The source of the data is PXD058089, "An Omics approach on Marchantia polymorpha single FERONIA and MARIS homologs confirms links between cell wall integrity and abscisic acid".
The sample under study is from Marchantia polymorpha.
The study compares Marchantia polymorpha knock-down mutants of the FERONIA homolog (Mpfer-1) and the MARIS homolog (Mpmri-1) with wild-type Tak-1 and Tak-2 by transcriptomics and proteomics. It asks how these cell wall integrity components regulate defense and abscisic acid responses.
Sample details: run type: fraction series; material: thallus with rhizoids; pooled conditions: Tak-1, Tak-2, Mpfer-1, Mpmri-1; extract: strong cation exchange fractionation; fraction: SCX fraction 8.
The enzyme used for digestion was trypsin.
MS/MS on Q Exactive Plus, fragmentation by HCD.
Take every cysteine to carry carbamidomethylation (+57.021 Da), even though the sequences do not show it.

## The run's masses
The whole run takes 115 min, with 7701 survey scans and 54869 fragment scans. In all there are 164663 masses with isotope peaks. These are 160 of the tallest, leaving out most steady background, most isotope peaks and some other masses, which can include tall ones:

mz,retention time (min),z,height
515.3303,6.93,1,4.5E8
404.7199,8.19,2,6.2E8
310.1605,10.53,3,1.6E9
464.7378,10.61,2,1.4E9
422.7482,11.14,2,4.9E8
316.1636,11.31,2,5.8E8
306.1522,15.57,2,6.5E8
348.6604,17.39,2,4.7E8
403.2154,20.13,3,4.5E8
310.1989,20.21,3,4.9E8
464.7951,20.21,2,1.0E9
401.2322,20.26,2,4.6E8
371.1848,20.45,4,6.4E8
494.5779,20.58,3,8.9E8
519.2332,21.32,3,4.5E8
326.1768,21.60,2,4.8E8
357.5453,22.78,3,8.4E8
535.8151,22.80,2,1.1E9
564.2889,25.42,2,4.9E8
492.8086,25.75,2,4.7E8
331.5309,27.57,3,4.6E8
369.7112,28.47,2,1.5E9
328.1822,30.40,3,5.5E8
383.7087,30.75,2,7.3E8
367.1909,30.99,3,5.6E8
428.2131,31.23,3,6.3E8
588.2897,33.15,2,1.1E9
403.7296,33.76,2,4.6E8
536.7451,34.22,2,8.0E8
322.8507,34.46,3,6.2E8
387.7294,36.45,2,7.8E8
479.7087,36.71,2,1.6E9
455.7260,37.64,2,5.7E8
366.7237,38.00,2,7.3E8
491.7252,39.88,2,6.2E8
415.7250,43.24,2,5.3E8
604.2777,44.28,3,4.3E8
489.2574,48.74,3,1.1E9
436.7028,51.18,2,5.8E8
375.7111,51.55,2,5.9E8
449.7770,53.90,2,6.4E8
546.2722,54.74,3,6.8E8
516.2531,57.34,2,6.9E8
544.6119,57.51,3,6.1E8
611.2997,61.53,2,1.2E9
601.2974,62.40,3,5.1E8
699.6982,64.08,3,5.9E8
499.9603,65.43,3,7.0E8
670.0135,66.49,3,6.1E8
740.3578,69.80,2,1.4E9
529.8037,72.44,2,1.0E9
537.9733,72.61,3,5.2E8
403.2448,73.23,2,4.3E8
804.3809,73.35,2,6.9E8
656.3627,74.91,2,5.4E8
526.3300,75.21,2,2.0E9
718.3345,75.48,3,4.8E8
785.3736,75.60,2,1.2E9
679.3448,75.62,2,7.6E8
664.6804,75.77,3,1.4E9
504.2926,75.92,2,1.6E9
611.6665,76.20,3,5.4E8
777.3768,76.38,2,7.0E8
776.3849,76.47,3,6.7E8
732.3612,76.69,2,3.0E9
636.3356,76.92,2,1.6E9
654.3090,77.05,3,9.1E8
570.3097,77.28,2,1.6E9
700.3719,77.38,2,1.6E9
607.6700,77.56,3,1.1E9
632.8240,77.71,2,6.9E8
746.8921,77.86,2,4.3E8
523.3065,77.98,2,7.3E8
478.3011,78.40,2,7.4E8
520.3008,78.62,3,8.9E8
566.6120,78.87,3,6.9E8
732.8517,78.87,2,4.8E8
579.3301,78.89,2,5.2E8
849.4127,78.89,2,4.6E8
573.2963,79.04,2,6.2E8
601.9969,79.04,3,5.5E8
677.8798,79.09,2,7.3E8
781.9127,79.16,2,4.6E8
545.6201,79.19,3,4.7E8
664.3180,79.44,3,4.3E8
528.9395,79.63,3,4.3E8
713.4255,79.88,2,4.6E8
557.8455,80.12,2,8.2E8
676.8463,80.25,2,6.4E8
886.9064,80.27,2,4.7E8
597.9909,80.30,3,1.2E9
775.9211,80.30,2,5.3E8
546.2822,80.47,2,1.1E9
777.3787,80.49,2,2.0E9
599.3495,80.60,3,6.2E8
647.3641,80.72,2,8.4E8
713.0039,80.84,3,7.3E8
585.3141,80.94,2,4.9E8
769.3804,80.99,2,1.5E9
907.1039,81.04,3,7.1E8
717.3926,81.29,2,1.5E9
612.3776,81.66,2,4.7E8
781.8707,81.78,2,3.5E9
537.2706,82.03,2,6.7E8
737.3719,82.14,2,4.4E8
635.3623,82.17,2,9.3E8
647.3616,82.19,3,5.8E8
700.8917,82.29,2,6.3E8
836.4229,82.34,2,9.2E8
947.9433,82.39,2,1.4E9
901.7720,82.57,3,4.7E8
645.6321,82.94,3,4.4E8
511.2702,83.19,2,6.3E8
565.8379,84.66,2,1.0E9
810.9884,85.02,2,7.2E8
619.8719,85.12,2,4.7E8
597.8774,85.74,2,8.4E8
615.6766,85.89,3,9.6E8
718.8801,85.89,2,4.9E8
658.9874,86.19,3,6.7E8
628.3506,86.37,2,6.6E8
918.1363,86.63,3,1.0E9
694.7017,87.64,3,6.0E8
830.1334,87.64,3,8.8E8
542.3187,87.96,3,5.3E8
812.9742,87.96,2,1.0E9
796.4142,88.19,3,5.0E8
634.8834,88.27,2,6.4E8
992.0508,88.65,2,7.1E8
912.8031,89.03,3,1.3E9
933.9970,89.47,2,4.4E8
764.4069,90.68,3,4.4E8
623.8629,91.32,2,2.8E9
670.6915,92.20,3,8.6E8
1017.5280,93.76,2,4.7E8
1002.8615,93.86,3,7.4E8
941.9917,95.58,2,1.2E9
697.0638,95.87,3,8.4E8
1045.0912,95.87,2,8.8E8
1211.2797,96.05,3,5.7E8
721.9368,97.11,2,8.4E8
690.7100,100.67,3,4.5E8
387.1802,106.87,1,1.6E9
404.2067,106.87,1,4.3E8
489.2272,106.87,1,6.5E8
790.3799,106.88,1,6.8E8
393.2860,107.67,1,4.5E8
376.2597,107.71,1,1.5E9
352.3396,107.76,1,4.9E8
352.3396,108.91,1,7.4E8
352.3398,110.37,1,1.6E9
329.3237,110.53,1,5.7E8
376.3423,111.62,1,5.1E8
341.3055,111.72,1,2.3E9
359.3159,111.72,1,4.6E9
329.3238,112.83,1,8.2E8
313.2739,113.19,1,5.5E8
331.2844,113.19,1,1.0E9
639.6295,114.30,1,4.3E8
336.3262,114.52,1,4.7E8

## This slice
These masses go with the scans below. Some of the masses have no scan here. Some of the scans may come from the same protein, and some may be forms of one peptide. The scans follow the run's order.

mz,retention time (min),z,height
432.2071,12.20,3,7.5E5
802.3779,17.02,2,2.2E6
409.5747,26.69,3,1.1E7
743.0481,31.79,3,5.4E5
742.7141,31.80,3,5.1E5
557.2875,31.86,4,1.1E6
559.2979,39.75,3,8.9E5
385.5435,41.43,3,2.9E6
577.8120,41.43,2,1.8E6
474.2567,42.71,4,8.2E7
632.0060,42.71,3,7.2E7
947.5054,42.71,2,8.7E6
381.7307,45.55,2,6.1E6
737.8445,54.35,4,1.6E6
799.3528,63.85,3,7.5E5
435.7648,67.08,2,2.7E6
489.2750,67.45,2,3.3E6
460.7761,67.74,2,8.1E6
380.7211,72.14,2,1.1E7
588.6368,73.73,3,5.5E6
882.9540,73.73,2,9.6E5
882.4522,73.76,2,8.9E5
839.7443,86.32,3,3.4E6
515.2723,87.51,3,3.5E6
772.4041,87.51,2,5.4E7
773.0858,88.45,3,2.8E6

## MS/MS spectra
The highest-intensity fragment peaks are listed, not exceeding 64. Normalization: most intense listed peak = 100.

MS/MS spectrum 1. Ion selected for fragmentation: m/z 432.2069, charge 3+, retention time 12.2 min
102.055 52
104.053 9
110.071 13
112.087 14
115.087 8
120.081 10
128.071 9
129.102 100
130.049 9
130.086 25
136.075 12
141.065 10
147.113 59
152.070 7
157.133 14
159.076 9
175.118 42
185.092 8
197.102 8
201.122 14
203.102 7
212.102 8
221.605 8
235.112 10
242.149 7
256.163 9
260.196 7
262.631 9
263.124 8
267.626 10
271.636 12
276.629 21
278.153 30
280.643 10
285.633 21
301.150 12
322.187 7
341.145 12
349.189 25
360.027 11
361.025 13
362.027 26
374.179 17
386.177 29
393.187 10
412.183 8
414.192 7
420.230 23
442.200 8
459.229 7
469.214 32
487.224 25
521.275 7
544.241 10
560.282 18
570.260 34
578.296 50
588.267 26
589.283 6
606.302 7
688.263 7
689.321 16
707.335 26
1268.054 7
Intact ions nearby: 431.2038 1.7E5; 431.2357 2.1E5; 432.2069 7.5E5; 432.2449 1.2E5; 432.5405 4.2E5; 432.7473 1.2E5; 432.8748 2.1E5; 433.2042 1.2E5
Matched peaks:
y1-H2O 129.102
y1 147.113
E immonium 102.055
y6 578.296
b6-H2O 570.260
b5-H2O 469.214
y2 278.153
b4 386.177
y7 707.335
b6 588.267
b5 487.224
y3 349.189
y1-NH3 130.086
y4 420.230
b6-H2O^2 285.633
y6-H2O 560.282
y7-H2O 689.321
R-NH3 immonium 112.087
GTAA internal 301.150
b5-H2O^2 235.112
GT-H2O internal 141.065
y6-H2O^2 280.643
GT internal 159.076
M immonium 104.053
TT-H2O internal 185.092
b2-NH3 197.102
y5 521.275
a5 459.229
TT internal 203.102
Top candidate: GRGDTTEGTAAMK
Posterior probability: 99%
Alternative assignments: nothing close

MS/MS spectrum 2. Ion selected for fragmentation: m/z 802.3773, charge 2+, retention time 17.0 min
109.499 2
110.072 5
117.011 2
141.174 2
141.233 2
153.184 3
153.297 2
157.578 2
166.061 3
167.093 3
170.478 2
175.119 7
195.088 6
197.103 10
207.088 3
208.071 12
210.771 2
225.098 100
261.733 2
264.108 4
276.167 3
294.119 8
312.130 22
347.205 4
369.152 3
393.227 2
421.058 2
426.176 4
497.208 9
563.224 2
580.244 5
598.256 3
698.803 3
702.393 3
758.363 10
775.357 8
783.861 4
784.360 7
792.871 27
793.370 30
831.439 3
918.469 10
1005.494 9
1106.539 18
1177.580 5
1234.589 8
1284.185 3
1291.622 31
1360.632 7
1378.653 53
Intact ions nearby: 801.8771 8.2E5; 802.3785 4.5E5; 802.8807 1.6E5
Matched peaks: nothing assigned
Top candidate: not identified

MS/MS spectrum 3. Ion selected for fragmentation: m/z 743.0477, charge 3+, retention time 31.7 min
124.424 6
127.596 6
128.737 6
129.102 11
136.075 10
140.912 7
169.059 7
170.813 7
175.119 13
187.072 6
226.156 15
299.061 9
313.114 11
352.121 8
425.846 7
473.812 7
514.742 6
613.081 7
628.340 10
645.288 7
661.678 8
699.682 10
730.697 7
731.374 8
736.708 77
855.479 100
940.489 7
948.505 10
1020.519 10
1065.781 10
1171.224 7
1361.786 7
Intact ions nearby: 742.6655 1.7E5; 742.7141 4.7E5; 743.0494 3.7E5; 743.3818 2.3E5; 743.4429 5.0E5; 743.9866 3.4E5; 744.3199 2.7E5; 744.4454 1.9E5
Matched peaks:
y15^2 855.479
parent-H2O^3 736.708
PK internal 226.156
y1 175.119
b4-H2O 313.114
y19^2 1020.519
y5 628.340
y17^2 948.505
y8 940.489
b2-H2O 169.059
b2 187.072
Top candidate: EGGSGEPKPRPPPPSQPQVER isolated at M+1
Posterior probability: 90%
Alternative assignments: nothing close

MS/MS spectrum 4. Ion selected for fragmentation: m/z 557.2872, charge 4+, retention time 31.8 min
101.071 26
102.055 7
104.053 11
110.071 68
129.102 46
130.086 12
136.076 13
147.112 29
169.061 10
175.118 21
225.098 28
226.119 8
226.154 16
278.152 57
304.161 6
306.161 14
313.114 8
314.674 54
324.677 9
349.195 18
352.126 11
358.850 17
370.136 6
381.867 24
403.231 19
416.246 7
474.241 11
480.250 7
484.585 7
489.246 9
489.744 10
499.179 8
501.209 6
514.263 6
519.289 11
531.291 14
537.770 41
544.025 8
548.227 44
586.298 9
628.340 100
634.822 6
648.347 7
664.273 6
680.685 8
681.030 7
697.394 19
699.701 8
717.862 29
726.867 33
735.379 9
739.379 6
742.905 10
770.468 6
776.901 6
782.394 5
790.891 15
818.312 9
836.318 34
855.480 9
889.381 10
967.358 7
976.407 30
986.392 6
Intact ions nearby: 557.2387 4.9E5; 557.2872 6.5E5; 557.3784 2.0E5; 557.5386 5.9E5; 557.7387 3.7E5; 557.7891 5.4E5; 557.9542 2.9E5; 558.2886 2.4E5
Matched peaks:
y5 628.340
y5^2 314.674
b11-H2O^2 537.770
b15-H2O^2 726.867
Q immonium 101.071
y1 175.118
y3 403.231
b16-H2O^2 790.891
y4 531.291
y5-NH3^2 306.161
y13^2 742.905
b10-NH3^2 489.744
b2-H2O 169.061
b10-H2O^2 489.246
b12-H2O^2 586.298
y15^2 855.480
y19^3 680.685
y20^3 699.701
b4-H2O 313.114
b6-H2O 499.179
a1 102.055
b13-H2O^2 634.822
y4-NH3 514.263
y2 304.161
y6-NH3 739.379
b5-H2O 370.136
Top candidate: EGGSGEPKPRPPPPSQPQVER
Posterior probability: 90%
Alternative assignments: nothing close

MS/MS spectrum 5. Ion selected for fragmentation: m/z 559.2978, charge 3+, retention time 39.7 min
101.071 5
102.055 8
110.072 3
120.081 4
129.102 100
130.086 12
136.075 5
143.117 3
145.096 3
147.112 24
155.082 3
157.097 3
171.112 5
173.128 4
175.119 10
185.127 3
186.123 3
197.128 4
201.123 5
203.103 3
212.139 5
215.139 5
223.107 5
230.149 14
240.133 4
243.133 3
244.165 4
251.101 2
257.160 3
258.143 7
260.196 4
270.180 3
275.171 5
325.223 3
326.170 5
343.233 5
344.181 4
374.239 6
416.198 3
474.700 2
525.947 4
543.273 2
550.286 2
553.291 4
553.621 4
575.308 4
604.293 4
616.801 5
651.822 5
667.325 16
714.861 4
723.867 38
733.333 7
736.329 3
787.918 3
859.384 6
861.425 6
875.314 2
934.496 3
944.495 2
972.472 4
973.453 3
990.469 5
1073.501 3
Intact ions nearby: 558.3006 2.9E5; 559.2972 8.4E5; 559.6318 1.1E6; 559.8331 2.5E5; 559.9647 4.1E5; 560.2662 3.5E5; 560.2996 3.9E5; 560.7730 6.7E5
Matched peaks:
y1-H2O 129.102
y12^2 723.867
y1 147.112
y11^2 667.325
b2 230.149
y1-NH3 130.086
E immonium 102.055
y6 733.333
y2-NH3 258.143
y7 861.425
y3 374.239
y8 990.469
b3 343.233
LT internal 215.139
y10^2 616.801
y2 275.171
b11^2 651.822
b2-H2O 212.139
Q immonium 101.071
LTE-H2O internal 326.170
y5 604.293
parent-NH3^3 553.621
LTE internal 344.181
LT-H2O internal 197.128
y12-H2O^2 714.861
parent-H2O^3 553.291
b3-H2O 325.223
y2-H2O 257.160
y13^2 787.918
EL internal 243.133
y8-NH3 973.453
y9-H2O^2 543.273
Top candidate: TKLTELEKEDDVQK
Posterior probability: 99%
Alternative assignments: nothing close

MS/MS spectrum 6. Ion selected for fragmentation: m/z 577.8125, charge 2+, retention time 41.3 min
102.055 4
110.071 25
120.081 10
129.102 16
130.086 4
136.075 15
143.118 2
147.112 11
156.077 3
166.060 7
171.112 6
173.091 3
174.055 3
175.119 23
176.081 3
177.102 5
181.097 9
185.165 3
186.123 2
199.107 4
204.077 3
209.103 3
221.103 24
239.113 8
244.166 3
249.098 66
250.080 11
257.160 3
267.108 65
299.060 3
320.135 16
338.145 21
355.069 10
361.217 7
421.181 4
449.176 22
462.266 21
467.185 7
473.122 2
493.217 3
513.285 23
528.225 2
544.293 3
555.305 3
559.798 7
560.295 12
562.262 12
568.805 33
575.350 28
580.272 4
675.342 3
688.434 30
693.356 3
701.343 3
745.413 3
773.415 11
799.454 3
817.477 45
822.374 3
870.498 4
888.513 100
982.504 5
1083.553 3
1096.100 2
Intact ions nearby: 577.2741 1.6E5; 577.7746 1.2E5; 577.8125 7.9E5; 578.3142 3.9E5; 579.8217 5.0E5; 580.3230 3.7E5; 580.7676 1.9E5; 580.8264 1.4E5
Matched peaks:
y8 888.513
b2-H2O 249.098
b2 267.108
y7 817.477
parent-H2O^2 568.805
y6 688.434
y5 575.350
H immonium 110.071
y9^2 513.285
y1 175.119
b4-H2O 449.176
b3 338.145
y4 462.266
b3-H2O 320.135
b5-H2O 562.262
a2 239.113
y3 361.217
b4 467.185
a1 102.055
y8-H2O 870.498
b5 580.272
HA internal 209.103
b6-H2O 675.342
y2-NH3 257.160
b6 693.356
Top candidate: EHAELLTSVR
Posterior probability: 99%
Alternative assignments: nothing close

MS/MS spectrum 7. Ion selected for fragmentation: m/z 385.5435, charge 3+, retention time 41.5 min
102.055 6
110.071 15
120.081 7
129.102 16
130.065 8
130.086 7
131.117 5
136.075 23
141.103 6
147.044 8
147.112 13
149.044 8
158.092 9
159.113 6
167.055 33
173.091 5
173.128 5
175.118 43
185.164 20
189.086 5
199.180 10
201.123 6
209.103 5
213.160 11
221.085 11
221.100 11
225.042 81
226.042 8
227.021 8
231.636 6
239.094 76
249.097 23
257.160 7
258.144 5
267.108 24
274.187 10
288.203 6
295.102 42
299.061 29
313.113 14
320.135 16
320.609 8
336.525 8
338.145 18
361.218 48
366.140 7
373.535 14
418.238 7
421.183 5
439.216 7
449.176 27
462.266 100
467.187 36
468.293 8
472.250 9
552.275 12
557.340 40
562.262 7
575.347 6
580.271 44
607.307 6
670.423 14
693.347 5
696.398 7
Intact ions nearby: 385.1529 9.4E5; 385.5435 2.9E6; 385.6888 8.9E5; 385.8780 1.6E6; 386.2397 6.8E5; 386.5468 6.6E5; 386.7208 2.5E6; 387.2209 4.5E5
Same neutral mass as scan 6, at another charge and at about the same time. The peaks in common include that scan's b2, b3, b4, b5, y1, y3, y4 and y5.
Matched peaks:
y4 462.266
y3 361.218
b5 580.271
y1 175.118
y5-H2O 557.340
b4 467.187
b4-H2O 449.176
b2 267.108
b2-H2O 249.097
b3 338.145
b3-H2O 320.135
H immonium 110.071
y6-H2O 670.423
a5 552.275
y2 274.187
y1-NH3 158.092
y2-NH3 257.160
b5-H2O 562.262
y5 575.347
y4^2 231.636
a1 102.055
HA internal 209.103
TS internal 189.086
Top candidate: EHAELLTSVR
Posterior probability: 99%
Alternative assignments: nothing close

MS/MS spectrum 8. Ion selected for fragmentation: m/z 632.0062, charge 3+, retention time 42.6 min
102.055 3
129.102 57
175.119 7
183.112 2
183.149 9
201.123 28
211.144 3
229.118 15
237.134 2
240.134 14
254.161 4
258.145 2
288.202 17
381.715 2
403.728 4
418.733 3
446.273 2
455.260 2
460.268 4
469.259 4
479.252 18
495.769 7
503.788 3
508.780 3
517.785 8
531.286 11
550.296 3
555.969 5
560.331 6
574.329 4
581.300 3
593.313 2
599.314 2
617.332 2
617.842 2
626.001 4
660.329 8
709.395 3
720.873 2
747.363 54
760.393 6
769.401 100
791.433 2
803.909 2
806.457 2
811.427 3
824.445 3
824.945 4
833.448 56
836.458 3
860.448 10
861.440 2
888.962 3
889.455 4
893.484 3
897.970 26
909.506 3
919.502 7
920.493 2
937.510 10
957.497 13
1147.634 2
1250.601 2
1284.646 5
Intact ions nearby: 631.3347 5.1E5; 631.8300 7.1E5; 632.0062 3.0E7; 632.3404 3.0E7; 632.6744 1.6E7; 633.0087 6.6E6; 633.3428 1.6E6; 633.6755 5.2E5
Matched peaks:
y13^2 769.401
y14^2 833.448
y6 747.363
a2 201.123
y15^2 897.970
y8^2 479.252
y2 288.202
b2 229.118
EK-H2O internal 240.134
y8 957.497
y4 531.286
y7 860.448
b8 937.510
PI-CO internal 183.149
b9^2 517.785
y5 660.329
y1 175.119
b8-H2O 919.502
y13-H2O^2 760.393
y14^3 555.969
y11 1284.646
PR internal 254.161
b10^2 574.329
b8^2 469.259
y15-NH3^2 889.455
y14-H2O^2 isotope 824.945
parent-H2O^3 626.001
E immonium 102.055
PRPET internal 581.300
b7 836.458
b9-H2O^2 508.780
y14-H2O^2 824.445
PI internal 211.144
b7^2 418.733
y15-H2O^2 888.962
b10 1147.634
b8-NH3 920.493
y12^2 720.873
b11^2 617.842
EK internal 258.145
b14^2 803.909
Top candidate: VEKPRPETPISENEIR
Posterior probability: 99%
Alternative assignments: nothing close

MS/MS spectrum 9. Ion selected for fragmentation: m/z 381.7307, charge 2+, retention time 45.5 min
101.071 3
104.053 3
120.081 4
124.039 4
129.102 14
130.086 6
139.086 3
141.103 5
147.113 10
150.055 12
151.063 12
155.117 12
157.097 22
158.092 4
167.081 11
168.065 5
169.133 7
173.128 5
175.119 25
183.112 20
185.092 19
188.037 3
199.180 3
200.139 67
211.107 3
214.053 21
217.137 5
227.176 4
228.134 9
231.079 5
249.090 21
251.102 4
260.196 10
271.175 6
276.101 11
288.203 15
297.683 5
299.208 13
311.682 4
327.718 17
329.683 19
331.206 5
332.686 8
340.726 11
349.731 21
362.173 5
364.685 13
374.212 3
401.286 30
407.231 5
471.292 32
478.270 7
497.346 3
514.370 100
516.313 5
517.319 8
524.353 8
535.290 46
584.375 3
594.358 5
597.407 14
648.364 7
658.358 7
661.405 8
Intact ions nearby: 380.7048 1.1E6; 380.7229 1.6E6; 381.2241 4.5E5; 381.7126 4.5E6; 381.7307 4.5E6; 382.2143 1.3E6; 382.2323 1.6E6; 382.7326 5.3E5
Matched peaks:
y5 535.290
y5-CH4SO 471.292
parent-CH4SO^2 349.731
y1-H2O 129.102
b3 299.208
y1 147.113
y2 260.196
y1-NH3 130.086
y3 407.231
M immonium 104.053
Top candidate: KVAGM[+15.9949]LK
Posterior probability: 80%
Alternative assignments: nothing close

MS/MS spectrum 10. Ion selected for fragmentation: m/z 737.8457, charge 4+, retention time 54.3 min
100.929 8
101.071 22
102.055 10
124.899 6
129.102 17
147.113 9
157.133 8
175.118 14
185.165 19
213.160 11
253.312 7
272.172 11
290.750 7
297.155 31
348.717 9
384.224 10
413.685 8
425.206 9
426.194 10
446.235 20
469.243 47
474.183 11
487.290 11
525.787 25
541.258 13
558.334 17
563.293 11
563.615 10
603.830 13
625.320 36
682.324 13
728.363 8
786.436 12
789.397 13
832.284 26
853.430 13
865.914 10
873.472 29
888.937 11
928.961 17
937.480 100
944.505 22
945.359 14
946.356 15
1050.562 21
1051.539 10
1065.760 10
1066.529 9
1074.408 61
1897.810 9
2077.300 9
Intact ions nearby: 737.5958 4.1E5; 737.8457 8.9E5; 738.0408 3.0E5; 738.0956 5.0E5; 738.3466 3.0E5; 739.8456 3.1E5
Matched peaks:
y9 937.480
b10 1074.408
y9^2 469.243
y18^3 625.320
PAQ internal 297.155
b8 832.284
y10^2 525.787
Q immonium 101.071
y10 1050.562
y4 446.235
VL-CO internal 185.165
y18-NH3^2 928.961
b9 isotope 946.356
b9 945.359
y1 175.118
y16^2 853.430
y15^2 789.397
y12^2 603.830
VL internal 213.160
y2 272.172
E immonium 102.055
NGVL internal 384.224
EPAQ internal 426.194
Top candidate: TSGSHDSCIEPAQEQNGVLPGSHISSPR isolated at M+1
Posterior probability: 90%
Alternative assignments: nothing close

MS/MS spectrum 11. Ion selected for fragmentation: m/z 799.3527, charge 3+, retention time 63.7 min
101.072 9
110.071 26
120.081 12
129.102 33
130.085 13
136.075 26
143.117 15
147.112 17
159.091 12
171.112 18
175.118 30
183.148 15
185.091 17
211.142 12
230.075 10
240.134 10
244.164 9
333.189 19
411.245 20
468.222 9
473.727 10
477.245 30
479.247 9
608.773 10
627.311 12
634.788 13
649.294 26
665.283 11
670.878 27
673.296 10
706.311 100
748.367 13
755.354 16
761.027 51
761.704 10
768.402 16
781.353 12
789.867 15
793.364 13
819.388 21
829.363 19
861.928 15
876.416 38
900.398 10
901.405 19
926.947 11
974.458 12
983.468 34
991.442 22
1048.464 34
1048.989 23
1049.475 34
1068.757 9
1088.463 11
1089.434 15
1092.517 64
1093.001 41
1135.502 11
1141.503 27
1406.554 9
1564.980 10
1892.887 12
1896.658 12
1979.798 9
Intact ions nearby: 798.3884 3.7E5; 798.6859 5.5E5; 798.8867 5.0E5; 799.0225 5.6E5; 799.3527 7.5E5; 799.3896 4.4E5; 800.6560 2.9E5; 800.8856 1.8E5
Matched peaks:
y7 706.311
y9 876.416
y11 isotope 1049.475
y11 1048.464
y1-H2O 129.102
y4 477.245
y6 649.294
H immonium 110.071
Y immonium 136.075
y10 991.442
y8 819.388
y2 333.189
b2 171.112
y1 147.112
a2 143.117
y1-NH3 130.085
W immonium 159.091
y12 1135.502
b11 1088.463
b14-NH3^2 665.283
GDG internal 230.075
Top candidate: LGGM[+15.9949]LAHGGYDNGSGDGLGGDGSWK isolated at M+2
Posterior probability: 75%
Alternative assignments: LGGM[+15.9949]LAHGGYDN[+0.9840]GSGDGLGGDGSWK isolated at M+1 (prob. 10%); LGGMLAH[+15.9949]GGYDNGSGDGLGGDGSWK isolated at M+2 (prob. 10%)

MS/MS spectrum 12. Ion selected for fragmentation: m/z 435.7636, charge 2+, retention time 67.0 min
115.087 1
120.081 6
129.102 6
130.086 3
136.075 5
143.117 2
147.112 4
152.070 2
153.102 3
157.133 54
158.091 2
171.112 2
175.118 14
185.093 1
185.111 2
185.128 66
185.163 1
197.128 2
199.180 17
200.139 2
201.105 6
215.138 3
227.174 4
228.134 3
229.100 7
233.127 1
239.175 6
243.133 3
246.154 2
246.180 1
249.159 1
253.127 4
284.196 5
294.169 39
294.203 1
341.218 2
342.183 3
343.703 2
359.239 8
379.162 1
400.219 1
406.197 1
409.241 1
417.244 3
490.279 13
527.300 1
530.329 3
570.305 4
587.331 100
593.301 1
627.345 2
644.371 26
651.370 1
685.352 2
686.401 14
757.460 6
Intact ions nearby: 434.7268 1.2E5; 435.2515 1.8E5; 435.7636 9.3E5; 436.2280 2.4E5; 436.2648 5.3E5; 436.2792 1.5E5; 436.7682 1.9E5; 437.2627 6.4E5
Matched peaks: nothing assigned
Top candidate: none found

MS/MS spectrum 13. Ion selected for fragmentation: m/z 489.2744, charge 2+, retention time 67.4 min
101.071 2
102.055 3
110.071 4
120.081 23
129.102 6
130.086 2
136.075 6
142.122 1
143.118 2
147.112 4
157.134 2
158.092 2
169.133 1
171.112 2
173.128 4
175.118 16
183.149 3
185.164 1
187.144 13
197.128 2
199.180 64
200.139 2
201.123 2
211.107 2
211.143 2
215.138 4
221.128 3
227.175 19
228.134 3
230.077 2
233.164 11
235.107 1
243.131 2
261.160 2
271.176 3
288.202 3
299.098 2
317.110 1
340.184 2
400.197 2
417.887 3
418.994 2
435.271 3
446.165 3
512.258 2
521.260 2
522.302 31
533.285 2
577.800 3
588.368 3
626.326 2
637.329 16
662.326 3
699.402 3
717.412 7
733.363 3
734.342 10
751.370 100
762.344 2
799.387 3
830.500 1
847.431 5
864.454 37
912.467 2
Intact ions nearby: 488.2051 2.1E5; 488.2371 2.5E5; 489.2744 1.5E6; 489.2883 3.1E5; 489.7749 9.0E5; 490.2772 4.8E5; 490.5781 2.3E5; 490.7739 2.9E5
Matched peaks:
y6 751.370
a2 199.180
y7 864.454
y4 522.302
F immonium 120.081
b2 227.175
y1 175.118
y5 637.329
FL-CO internal 233.164
y6-NH3 734.342
y7-NH3 847.431
y3 435.271
LN internal 228.134
y6-H2O 733.363
y2-NH3 271.176
y2 288.202
y1-NH3 158.092
LN-CO internal 200.139
ND internal 230.077
NDS-H2O internal 299.098
FL internal 261.160
SF internal 235.107
NDS internal 317.110
Top candidate: ILNDSFLR
Posterior probability: 99%
Alternative assignments: nothing close

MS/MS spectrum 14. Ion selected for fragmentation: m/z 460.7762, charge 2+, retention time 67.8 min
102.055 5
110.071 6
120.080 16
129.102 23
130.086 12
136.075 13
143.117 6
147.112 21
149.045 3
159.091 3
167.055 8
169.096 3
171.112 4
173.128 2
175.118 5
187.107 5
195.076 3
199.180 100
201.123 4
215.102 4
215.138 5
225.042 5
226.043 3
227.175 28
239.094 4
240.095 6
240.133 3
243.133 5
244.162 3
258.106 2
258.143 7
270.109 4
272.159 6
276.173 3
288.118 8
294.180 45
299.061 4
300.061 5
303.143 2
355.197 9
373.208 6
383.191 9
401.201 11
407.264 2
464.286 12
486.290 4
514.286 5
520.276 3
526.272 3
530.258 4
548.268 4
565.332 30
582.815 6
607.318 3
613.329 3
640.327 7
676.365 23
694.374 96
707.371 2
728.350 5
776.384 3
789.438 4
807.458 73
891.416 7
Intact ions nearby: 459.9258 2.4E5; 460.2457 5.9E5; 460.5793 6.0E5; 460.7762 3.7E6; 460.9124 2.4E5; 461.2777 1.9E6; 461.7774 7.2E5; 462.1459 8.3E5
Matched peaks:
a2 199.180
y6 694.374
y7 807.458
y2 294.180
y5 565.332
b2 227.175
y1-H2O 129.102
y6-H2O 676.365
y1 147.112
F immonium 120.080
y1-NH3 130.086
y4 464.286
LETG internal 401.201
ETG internal 288.118
GI-CO internal 143.117
TGI internal 272.159
LE-CO internal 215.138
E immonium 102.055
LE internal 243.133
b5 514.286
ETG-H2O internal 270.109
a5 486.290
GI internal 171.112
y3 407.264
Top candidate: ILETGIFK
Posterior probability: 99%
Alternative assignments: nothing close

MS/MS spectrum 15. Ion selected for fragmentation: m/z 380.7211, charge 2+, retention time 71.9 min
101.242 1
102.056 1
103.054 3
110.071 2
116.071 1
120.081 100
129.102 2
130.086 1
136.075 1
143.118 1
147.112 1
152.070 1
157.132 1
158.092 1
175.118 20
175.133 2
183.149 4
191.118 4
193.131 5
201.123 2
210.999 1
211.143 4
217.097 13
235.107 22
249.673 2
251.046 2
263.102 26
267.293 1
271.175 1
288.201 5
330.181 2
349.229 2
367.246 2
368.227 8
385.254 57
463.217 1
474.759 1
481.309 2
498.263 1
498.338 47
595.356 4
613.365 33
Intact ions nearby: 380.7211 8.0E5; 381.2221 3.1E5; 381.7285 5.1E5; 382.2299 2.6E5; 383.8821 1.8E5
Matched peaks: nothing assigned
Top candidate: no peptide assigned

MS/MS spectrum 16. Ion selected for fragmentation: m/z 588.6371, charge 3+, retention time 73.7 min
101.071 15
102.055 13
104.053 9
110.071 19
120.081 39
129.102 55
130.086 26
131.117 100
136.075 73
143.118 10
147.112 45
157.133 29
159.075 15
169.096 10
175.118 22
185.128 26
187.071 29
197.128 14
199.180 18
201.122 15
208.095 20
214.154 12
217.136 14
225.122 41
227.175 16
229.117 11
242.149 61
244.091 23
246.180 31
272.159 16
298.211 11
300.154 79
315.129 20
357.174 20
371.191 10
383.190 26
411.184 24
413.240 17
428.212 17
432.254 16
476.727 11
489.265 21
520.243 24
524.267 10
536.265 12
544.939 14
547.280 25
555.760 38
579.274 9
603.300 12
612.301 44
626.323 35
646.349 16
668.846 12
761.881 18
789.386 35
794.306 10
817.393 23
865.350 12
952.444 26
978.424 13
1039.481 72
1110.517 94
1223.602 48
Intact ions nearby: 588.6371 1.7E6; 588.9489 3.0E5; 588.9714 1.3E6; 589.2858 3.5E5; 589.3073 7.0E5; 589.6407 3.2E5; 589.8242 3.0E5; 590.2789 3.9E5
Matched peaks:
y9 1110.517
DAI internal 300.154
Y immonium 136.075
y8 1039.481
b2 242.149
y1-H2O 129.102
y10 1223.602
y1 147.112
y10^2 612.301
b2-NH3 225.122
y9^2 555.760
y6 789.386
y5 626.323
y2 246.180
DA internal 187.071
AI-CO internal 157.133
y1-NH3 130.086
AI internal 185.128
y7 952.444
b4-NH3 411.184
y8^2 520.243
QD internal 244.091
y14-NH3^2 817.393
y4 489.265
b3 357.174
QDA internal 315.129
H immonium 110.071
y13^2 761.881
IL-CO internal 199.180
DAIL internal 413.240
b4 428.212
LAS internal 272.159
IL internal 227.175
AS internal 159.075
Q immonium 101.071
EV-CO internal 201.122
E immonium 102.055
y11^2 668.846
a2 214.154
y10-H2O^2 603.300
y7^2 476.727
EV internal 229.117
AIL internal 298.211
b5-NH3 524.267
Top candidate: LQDAILASYYHNEVK
Posterior probability: 99%
Alternative assignments: nothing close

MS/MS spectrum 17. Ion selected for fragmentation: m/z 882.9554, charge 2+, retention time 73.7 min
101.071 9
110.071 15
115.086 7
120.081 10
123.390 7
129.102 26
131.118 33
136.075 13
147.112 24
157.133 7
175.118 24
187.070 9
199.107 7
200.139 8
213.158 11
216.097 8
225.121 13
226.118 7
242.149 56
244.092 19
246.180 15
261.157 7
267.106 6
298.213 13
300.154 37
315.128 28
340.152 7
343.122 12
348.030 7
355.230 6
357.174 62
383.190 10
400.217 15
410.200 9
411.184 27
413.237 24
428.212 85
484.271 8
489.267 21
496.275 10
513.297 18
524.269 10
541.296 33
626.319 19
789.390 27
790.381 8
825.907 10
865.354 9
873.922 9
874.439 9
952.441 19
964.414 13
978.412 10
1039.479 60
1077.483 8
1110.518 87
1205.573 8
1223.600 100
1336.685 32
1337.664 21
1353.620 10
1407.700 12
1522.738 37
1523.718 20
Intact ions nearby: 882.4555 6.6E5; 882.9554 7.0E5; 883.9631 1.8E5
Matched peaks:
y10 1223.600
y9 1110.518
b4 428.212
b3 357.174
y8 1039.479
b2 242.149
DAI internal 300.154
y13 1522.738
b5 541.296
y11 1336.685
QDA internal 315.128
b4-NH3 411.184
y6 789.390
y1-H2O 129.102
DAIL internal 413.237
y1 147.112
y4 489.267
y5 626.319
y7 952.441
QD internal 244.092
a5 513.297
y2 246.180
a4 400.217
H immonium 110.071
Y immonium 136.075
AIL internal 298.213
b2-NH3 225.121
b5-NH3 524.269
y14^2 825.907
DA internal 187.070
b4-H2O 410.200
Q immonium 101.071
QD-CO internal 216.097
b3-NH3 340.152
Top candidate: LQDAILASYYHNEVK isolated at M+1
Posterior probability: 99%
Alternative assignments: nothing close

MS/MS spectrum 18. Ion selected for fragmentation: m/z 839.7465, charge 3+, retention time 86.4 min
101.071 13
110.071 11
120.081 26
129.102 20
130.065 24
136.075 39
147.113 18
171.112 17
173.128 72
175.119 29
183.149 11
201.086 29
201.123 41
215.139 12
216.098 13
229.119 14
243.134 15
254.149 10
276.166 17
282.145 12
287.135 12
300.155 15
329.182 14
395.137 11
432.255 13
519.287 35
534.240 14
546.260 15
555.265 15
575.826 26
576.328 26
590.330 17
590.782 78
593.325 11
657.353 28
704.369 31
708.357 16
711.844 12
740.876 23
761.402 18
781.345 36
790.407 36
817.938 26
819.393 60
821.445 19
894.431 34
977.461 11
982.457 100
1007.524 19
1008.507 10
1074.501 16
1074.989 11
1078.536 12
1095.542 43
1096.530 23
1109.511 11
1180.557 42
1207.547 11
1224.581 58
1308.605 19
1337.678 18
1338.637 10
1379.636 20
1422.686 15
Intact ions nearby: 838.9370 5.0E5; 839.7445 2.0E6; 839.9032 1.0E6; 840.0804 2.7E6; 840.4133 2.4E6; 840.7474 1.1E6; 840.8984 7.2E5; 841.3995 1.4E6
Matched peaks:
y9 982.457
b11^2 590.782
VT-CO internal 173.128
y8 819.393
y11 1224.581
y10 1095.542
b11 1180.557
VT internal 201.123
Y immonium 136.075
b7 781.345
y5 519.287
b8 894.431
y7 704.369
y1 175.119
y12 1337.678
y6 590.330
y2 276.166
y20-H2O^2 1074.501
b10^2 555.265
b13 1422.686
IE internal 243.134
b10-H2O^2 546.260
ITN internal 329.182
TN internal 216.098
y4 432.255
TNA internal 287.135
b2 215.139
b13^2 711.844
b10 1109.511
b9-H2O 977.461
H immonium 110.071
y11-NH3 1207.547
Top candidate: ITHDENAITNAIEIYDNASGVTR
Posterior probability: 99%
Alternative assignments: nothing close

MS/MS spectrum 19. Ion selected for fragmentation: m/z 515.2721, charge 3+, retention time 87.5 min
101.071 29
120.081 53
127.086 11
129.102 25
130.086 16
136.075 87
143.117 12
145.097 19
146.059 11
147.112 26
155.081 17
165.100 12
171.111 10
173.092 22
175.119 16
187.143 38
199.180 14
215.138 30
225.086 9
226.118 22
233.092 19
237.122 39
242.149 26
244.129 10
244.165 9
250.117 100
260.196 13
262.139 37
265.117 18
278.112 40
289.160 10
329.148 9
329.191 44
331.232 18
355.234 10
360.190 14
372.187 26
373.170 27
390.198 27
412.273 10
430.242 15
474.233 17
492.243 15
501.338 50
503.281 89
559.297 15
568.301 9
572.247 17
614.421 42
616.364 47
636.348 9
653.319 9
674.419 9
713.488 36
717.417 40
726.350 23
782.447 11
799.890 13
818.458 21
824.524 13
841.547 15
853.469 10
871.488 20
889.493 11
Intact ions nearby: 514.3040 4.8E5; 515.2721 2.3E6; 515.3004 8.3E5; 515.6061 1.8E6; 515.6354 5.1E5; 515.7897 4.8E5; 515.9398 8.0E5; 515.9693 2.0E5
Matched peaks:
a2 250.117
y4 503.281
Y immonium 136.075
y5 616.364
b2 278.112
y6 717.417
TY-CO internal 237.122
IT-CO internal 187.143
y2 262.139
IT internal 215.138
Q immonium 101.071
y3 390.198
y3-NH3 373.170
y3-H2O 372.187
LQ internal 242.149
y1 147.112
y1-H2O 129.102
AT internal 173.092
y7 818.458
y8-H2O 871.488
AT-CO internal 145.097
TY internal 265.117
b4-H2O 474.233
AT-H2O internal 155.081
y1-NH3 130.086
b4 492.243
y8 889.493
LLQ internal 355.234
y2-H2O 244.129
y10-H2O^2 568.301
Top candidate: NYITYATTLLQDK
Posterior probability: 99%
Alternative assignments: nothing close

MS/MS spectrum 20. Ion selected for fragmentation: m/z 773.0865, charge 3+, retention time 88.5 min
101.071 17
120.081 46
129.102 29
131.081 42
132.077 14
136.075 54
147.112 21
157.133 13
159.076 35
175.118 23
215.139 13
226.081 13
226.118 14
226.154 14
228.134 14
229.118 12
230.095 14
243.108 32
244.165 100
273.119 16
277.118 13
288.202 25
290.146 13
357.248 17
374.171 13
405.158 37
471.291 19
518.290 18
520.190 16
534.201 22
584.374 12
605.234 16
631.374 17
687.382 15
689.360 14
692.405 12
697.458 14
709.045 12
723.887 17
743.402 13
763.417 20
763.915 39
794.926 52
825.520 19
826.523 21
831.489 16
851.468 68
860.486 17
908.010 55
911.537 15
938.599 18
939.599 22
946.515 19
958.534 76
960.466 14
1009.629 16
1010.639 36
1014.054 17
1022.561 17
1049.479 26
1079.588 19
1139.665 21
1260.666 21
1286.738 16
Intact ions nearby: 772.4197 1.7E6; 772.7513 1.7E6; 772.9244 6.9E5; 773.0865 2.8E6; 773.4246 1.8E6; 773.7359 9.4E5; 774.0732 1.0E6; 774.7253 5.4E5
Matched peaks:
y17^2 958.534
y15^2 851.468
y16^2 908.010
y14^2 794.926
a2 131.081
b2 159.076
y2 288.202
y1 175.118
y11 1260.666
y19^2 1079.588
y8 946.515
y4 518.290
y18^2 1022.561
Q immonium 101.071
y18-NH3^2 1014.054
y5 631.374
y7 831.489
b3 273.119
y12^2 687.382
Top candidate: SANQTLLSQLADKDSLITELR isolated at M+1
Posterior probability: 99%
Alternative assignments: nothing close

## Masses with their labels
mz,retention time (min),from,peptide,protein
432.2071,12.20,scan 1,GRGDTTEGTAAMK,DNA/RNA-binding protein Alba-like domain-containing protein (A0A176W895)
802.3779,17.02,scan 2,unknown,-
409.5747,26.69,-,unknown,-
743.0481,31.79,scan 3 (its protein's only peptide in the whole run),EGGSGEPKPRPPPPSQPQVER isolated at M+1,Uncharacterized protein (A0AAF6B8Q4) (rests on one peptide)
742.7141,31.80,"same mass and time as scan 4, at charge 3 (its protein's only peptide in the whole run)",EGGSGEPKPRPPPPSQPQVER,Uncharacterized protein (A0AAF6B8Q4) (rests on one peptide)
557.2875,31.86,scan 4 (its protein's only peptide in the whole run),EGGSGEPKPRPPPPSQPQVER,Uncharacterized protein (A0AAF6B8Q4) (rests on one peptide)
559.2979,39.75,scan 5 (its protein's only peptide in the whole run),TKLTELEKEDDVQK,Autophagy-related protein 16 domain-containing protein (A0A176WBJ5) (rests on one peptide)
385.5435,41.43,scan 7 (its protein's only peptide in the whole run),EHAELLTSVR,Golgi SNAP receptor complex member 1 (A0A176WR76) (rests on one peptide)
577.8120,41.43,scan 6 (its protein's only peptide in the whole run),EHAELLTSVR,Golgi SNAP receptor complex member 1 (A0A176WR76) (rests on one peptide)
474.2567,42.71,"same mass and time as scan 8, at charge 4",VEKPRPETPISENEIR,DNA/RNA-binding protein Alba-like domain-containing protein (A0A176W895)
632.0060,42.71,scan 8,VEKPRPETPISENEIR,DNA/RNA-binding protein Alba-like domain-containing protein (A0A176W895)
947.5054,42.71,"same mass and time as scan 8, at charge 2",VEKPRPETPISENEIR,DNA/RNA-binding protein Alba-like domain-containing protein (A0A176W895)
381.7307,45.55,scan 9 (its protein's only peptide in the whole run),KVAGM[+15.9949]LK (uncertain),"Transferase (A0A176VSD4), if the peptide is right (rests on one peptide)"
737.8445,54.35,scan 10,TSGSHDSCIEPAQEQNGVLPGSHISSPR isolated at M+1,Protein SCAI (A0A176WGX8)
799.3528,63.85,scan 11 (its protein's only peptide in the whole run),LGGM[+15.9949]LAHGGYDNGSGDGLGGDGSWK isolated at M+2 (modification uncertain),Golgi SNAP receptor complex member 1 (A0A176WR76) (rests on one peptide)
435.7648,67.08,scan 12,unknown,-
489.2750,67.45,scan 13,ILNDSFLR,Protein SCAI (A0A176WGX8)
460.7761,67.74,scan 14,ILETGIFK,Protein SCAI (A0A176WGX8)
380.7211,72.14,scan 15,unknown,-
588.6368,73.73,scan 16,LQDAILASYYHNEVK,Protein SCAI (A0A176WGX8)
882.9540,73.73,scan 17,LQDAILASYYHNEVK isolated at M+1,Protein SCAI (A0A176WGX8)
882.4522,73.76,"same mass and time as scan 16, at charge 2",LQDAILASYYHNEVK,Protein SCAI (A0A176WGX8)
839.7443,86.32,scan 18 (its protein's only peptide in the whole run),ITHDENAITNAIEIYDNASGVTR,Uncharacterized protein (A0A176VRS5) (rests on one peptide)
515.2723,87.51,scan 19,NYITYATTLLQDK,DNA/RNA-binding protein Alba-like domain-containing protein (A0A176W895)
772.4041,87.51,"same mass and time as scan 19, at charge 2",NYITYATTLLQDK,DNA/RNA-binding protein Alba-like domain-containing protein (A0A176W895)
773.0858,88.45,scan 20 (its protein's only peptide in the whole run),SANQTLLSQLADKDSLITELR isolated at M+1,Autophagy-related protein 16 domain-containing protein (A0A176WBJ5) (rests on one peptide)

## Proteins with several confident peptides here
- Scans 1, 8 and 19: 3 peptides of DNA/RNA-binding protein Alba-like domain-containing protein (AXG93_1335s1170, A0A176W895). These scans cover residues 112-127, 136-148 and 314-326 of its 360 residues.
- Scans 5 and 20: 2 peptides of Autophagy-related protein 16 domain-containing protein (AXG93_4201s1020, A0A176WBJ5). These scans cover residues 76-96 and 104-117 of its 509 residues.
- Scans 6, 7 and 11: 2 peptides of Golgi SNAP receptor complex member 1 (AXG93_763s1450, A0A176WR76). These scans cover residues 32-56 and 119-128 of its 310 residues.
- Scans 10, 13, 14, 16 and 17: 4 peptides of Protein SCAI (AXG93_3242s1120, A0A176WGX8). These scans cover residues 223-237, 364-391, 542-549 and 592-599 of its 669 residues.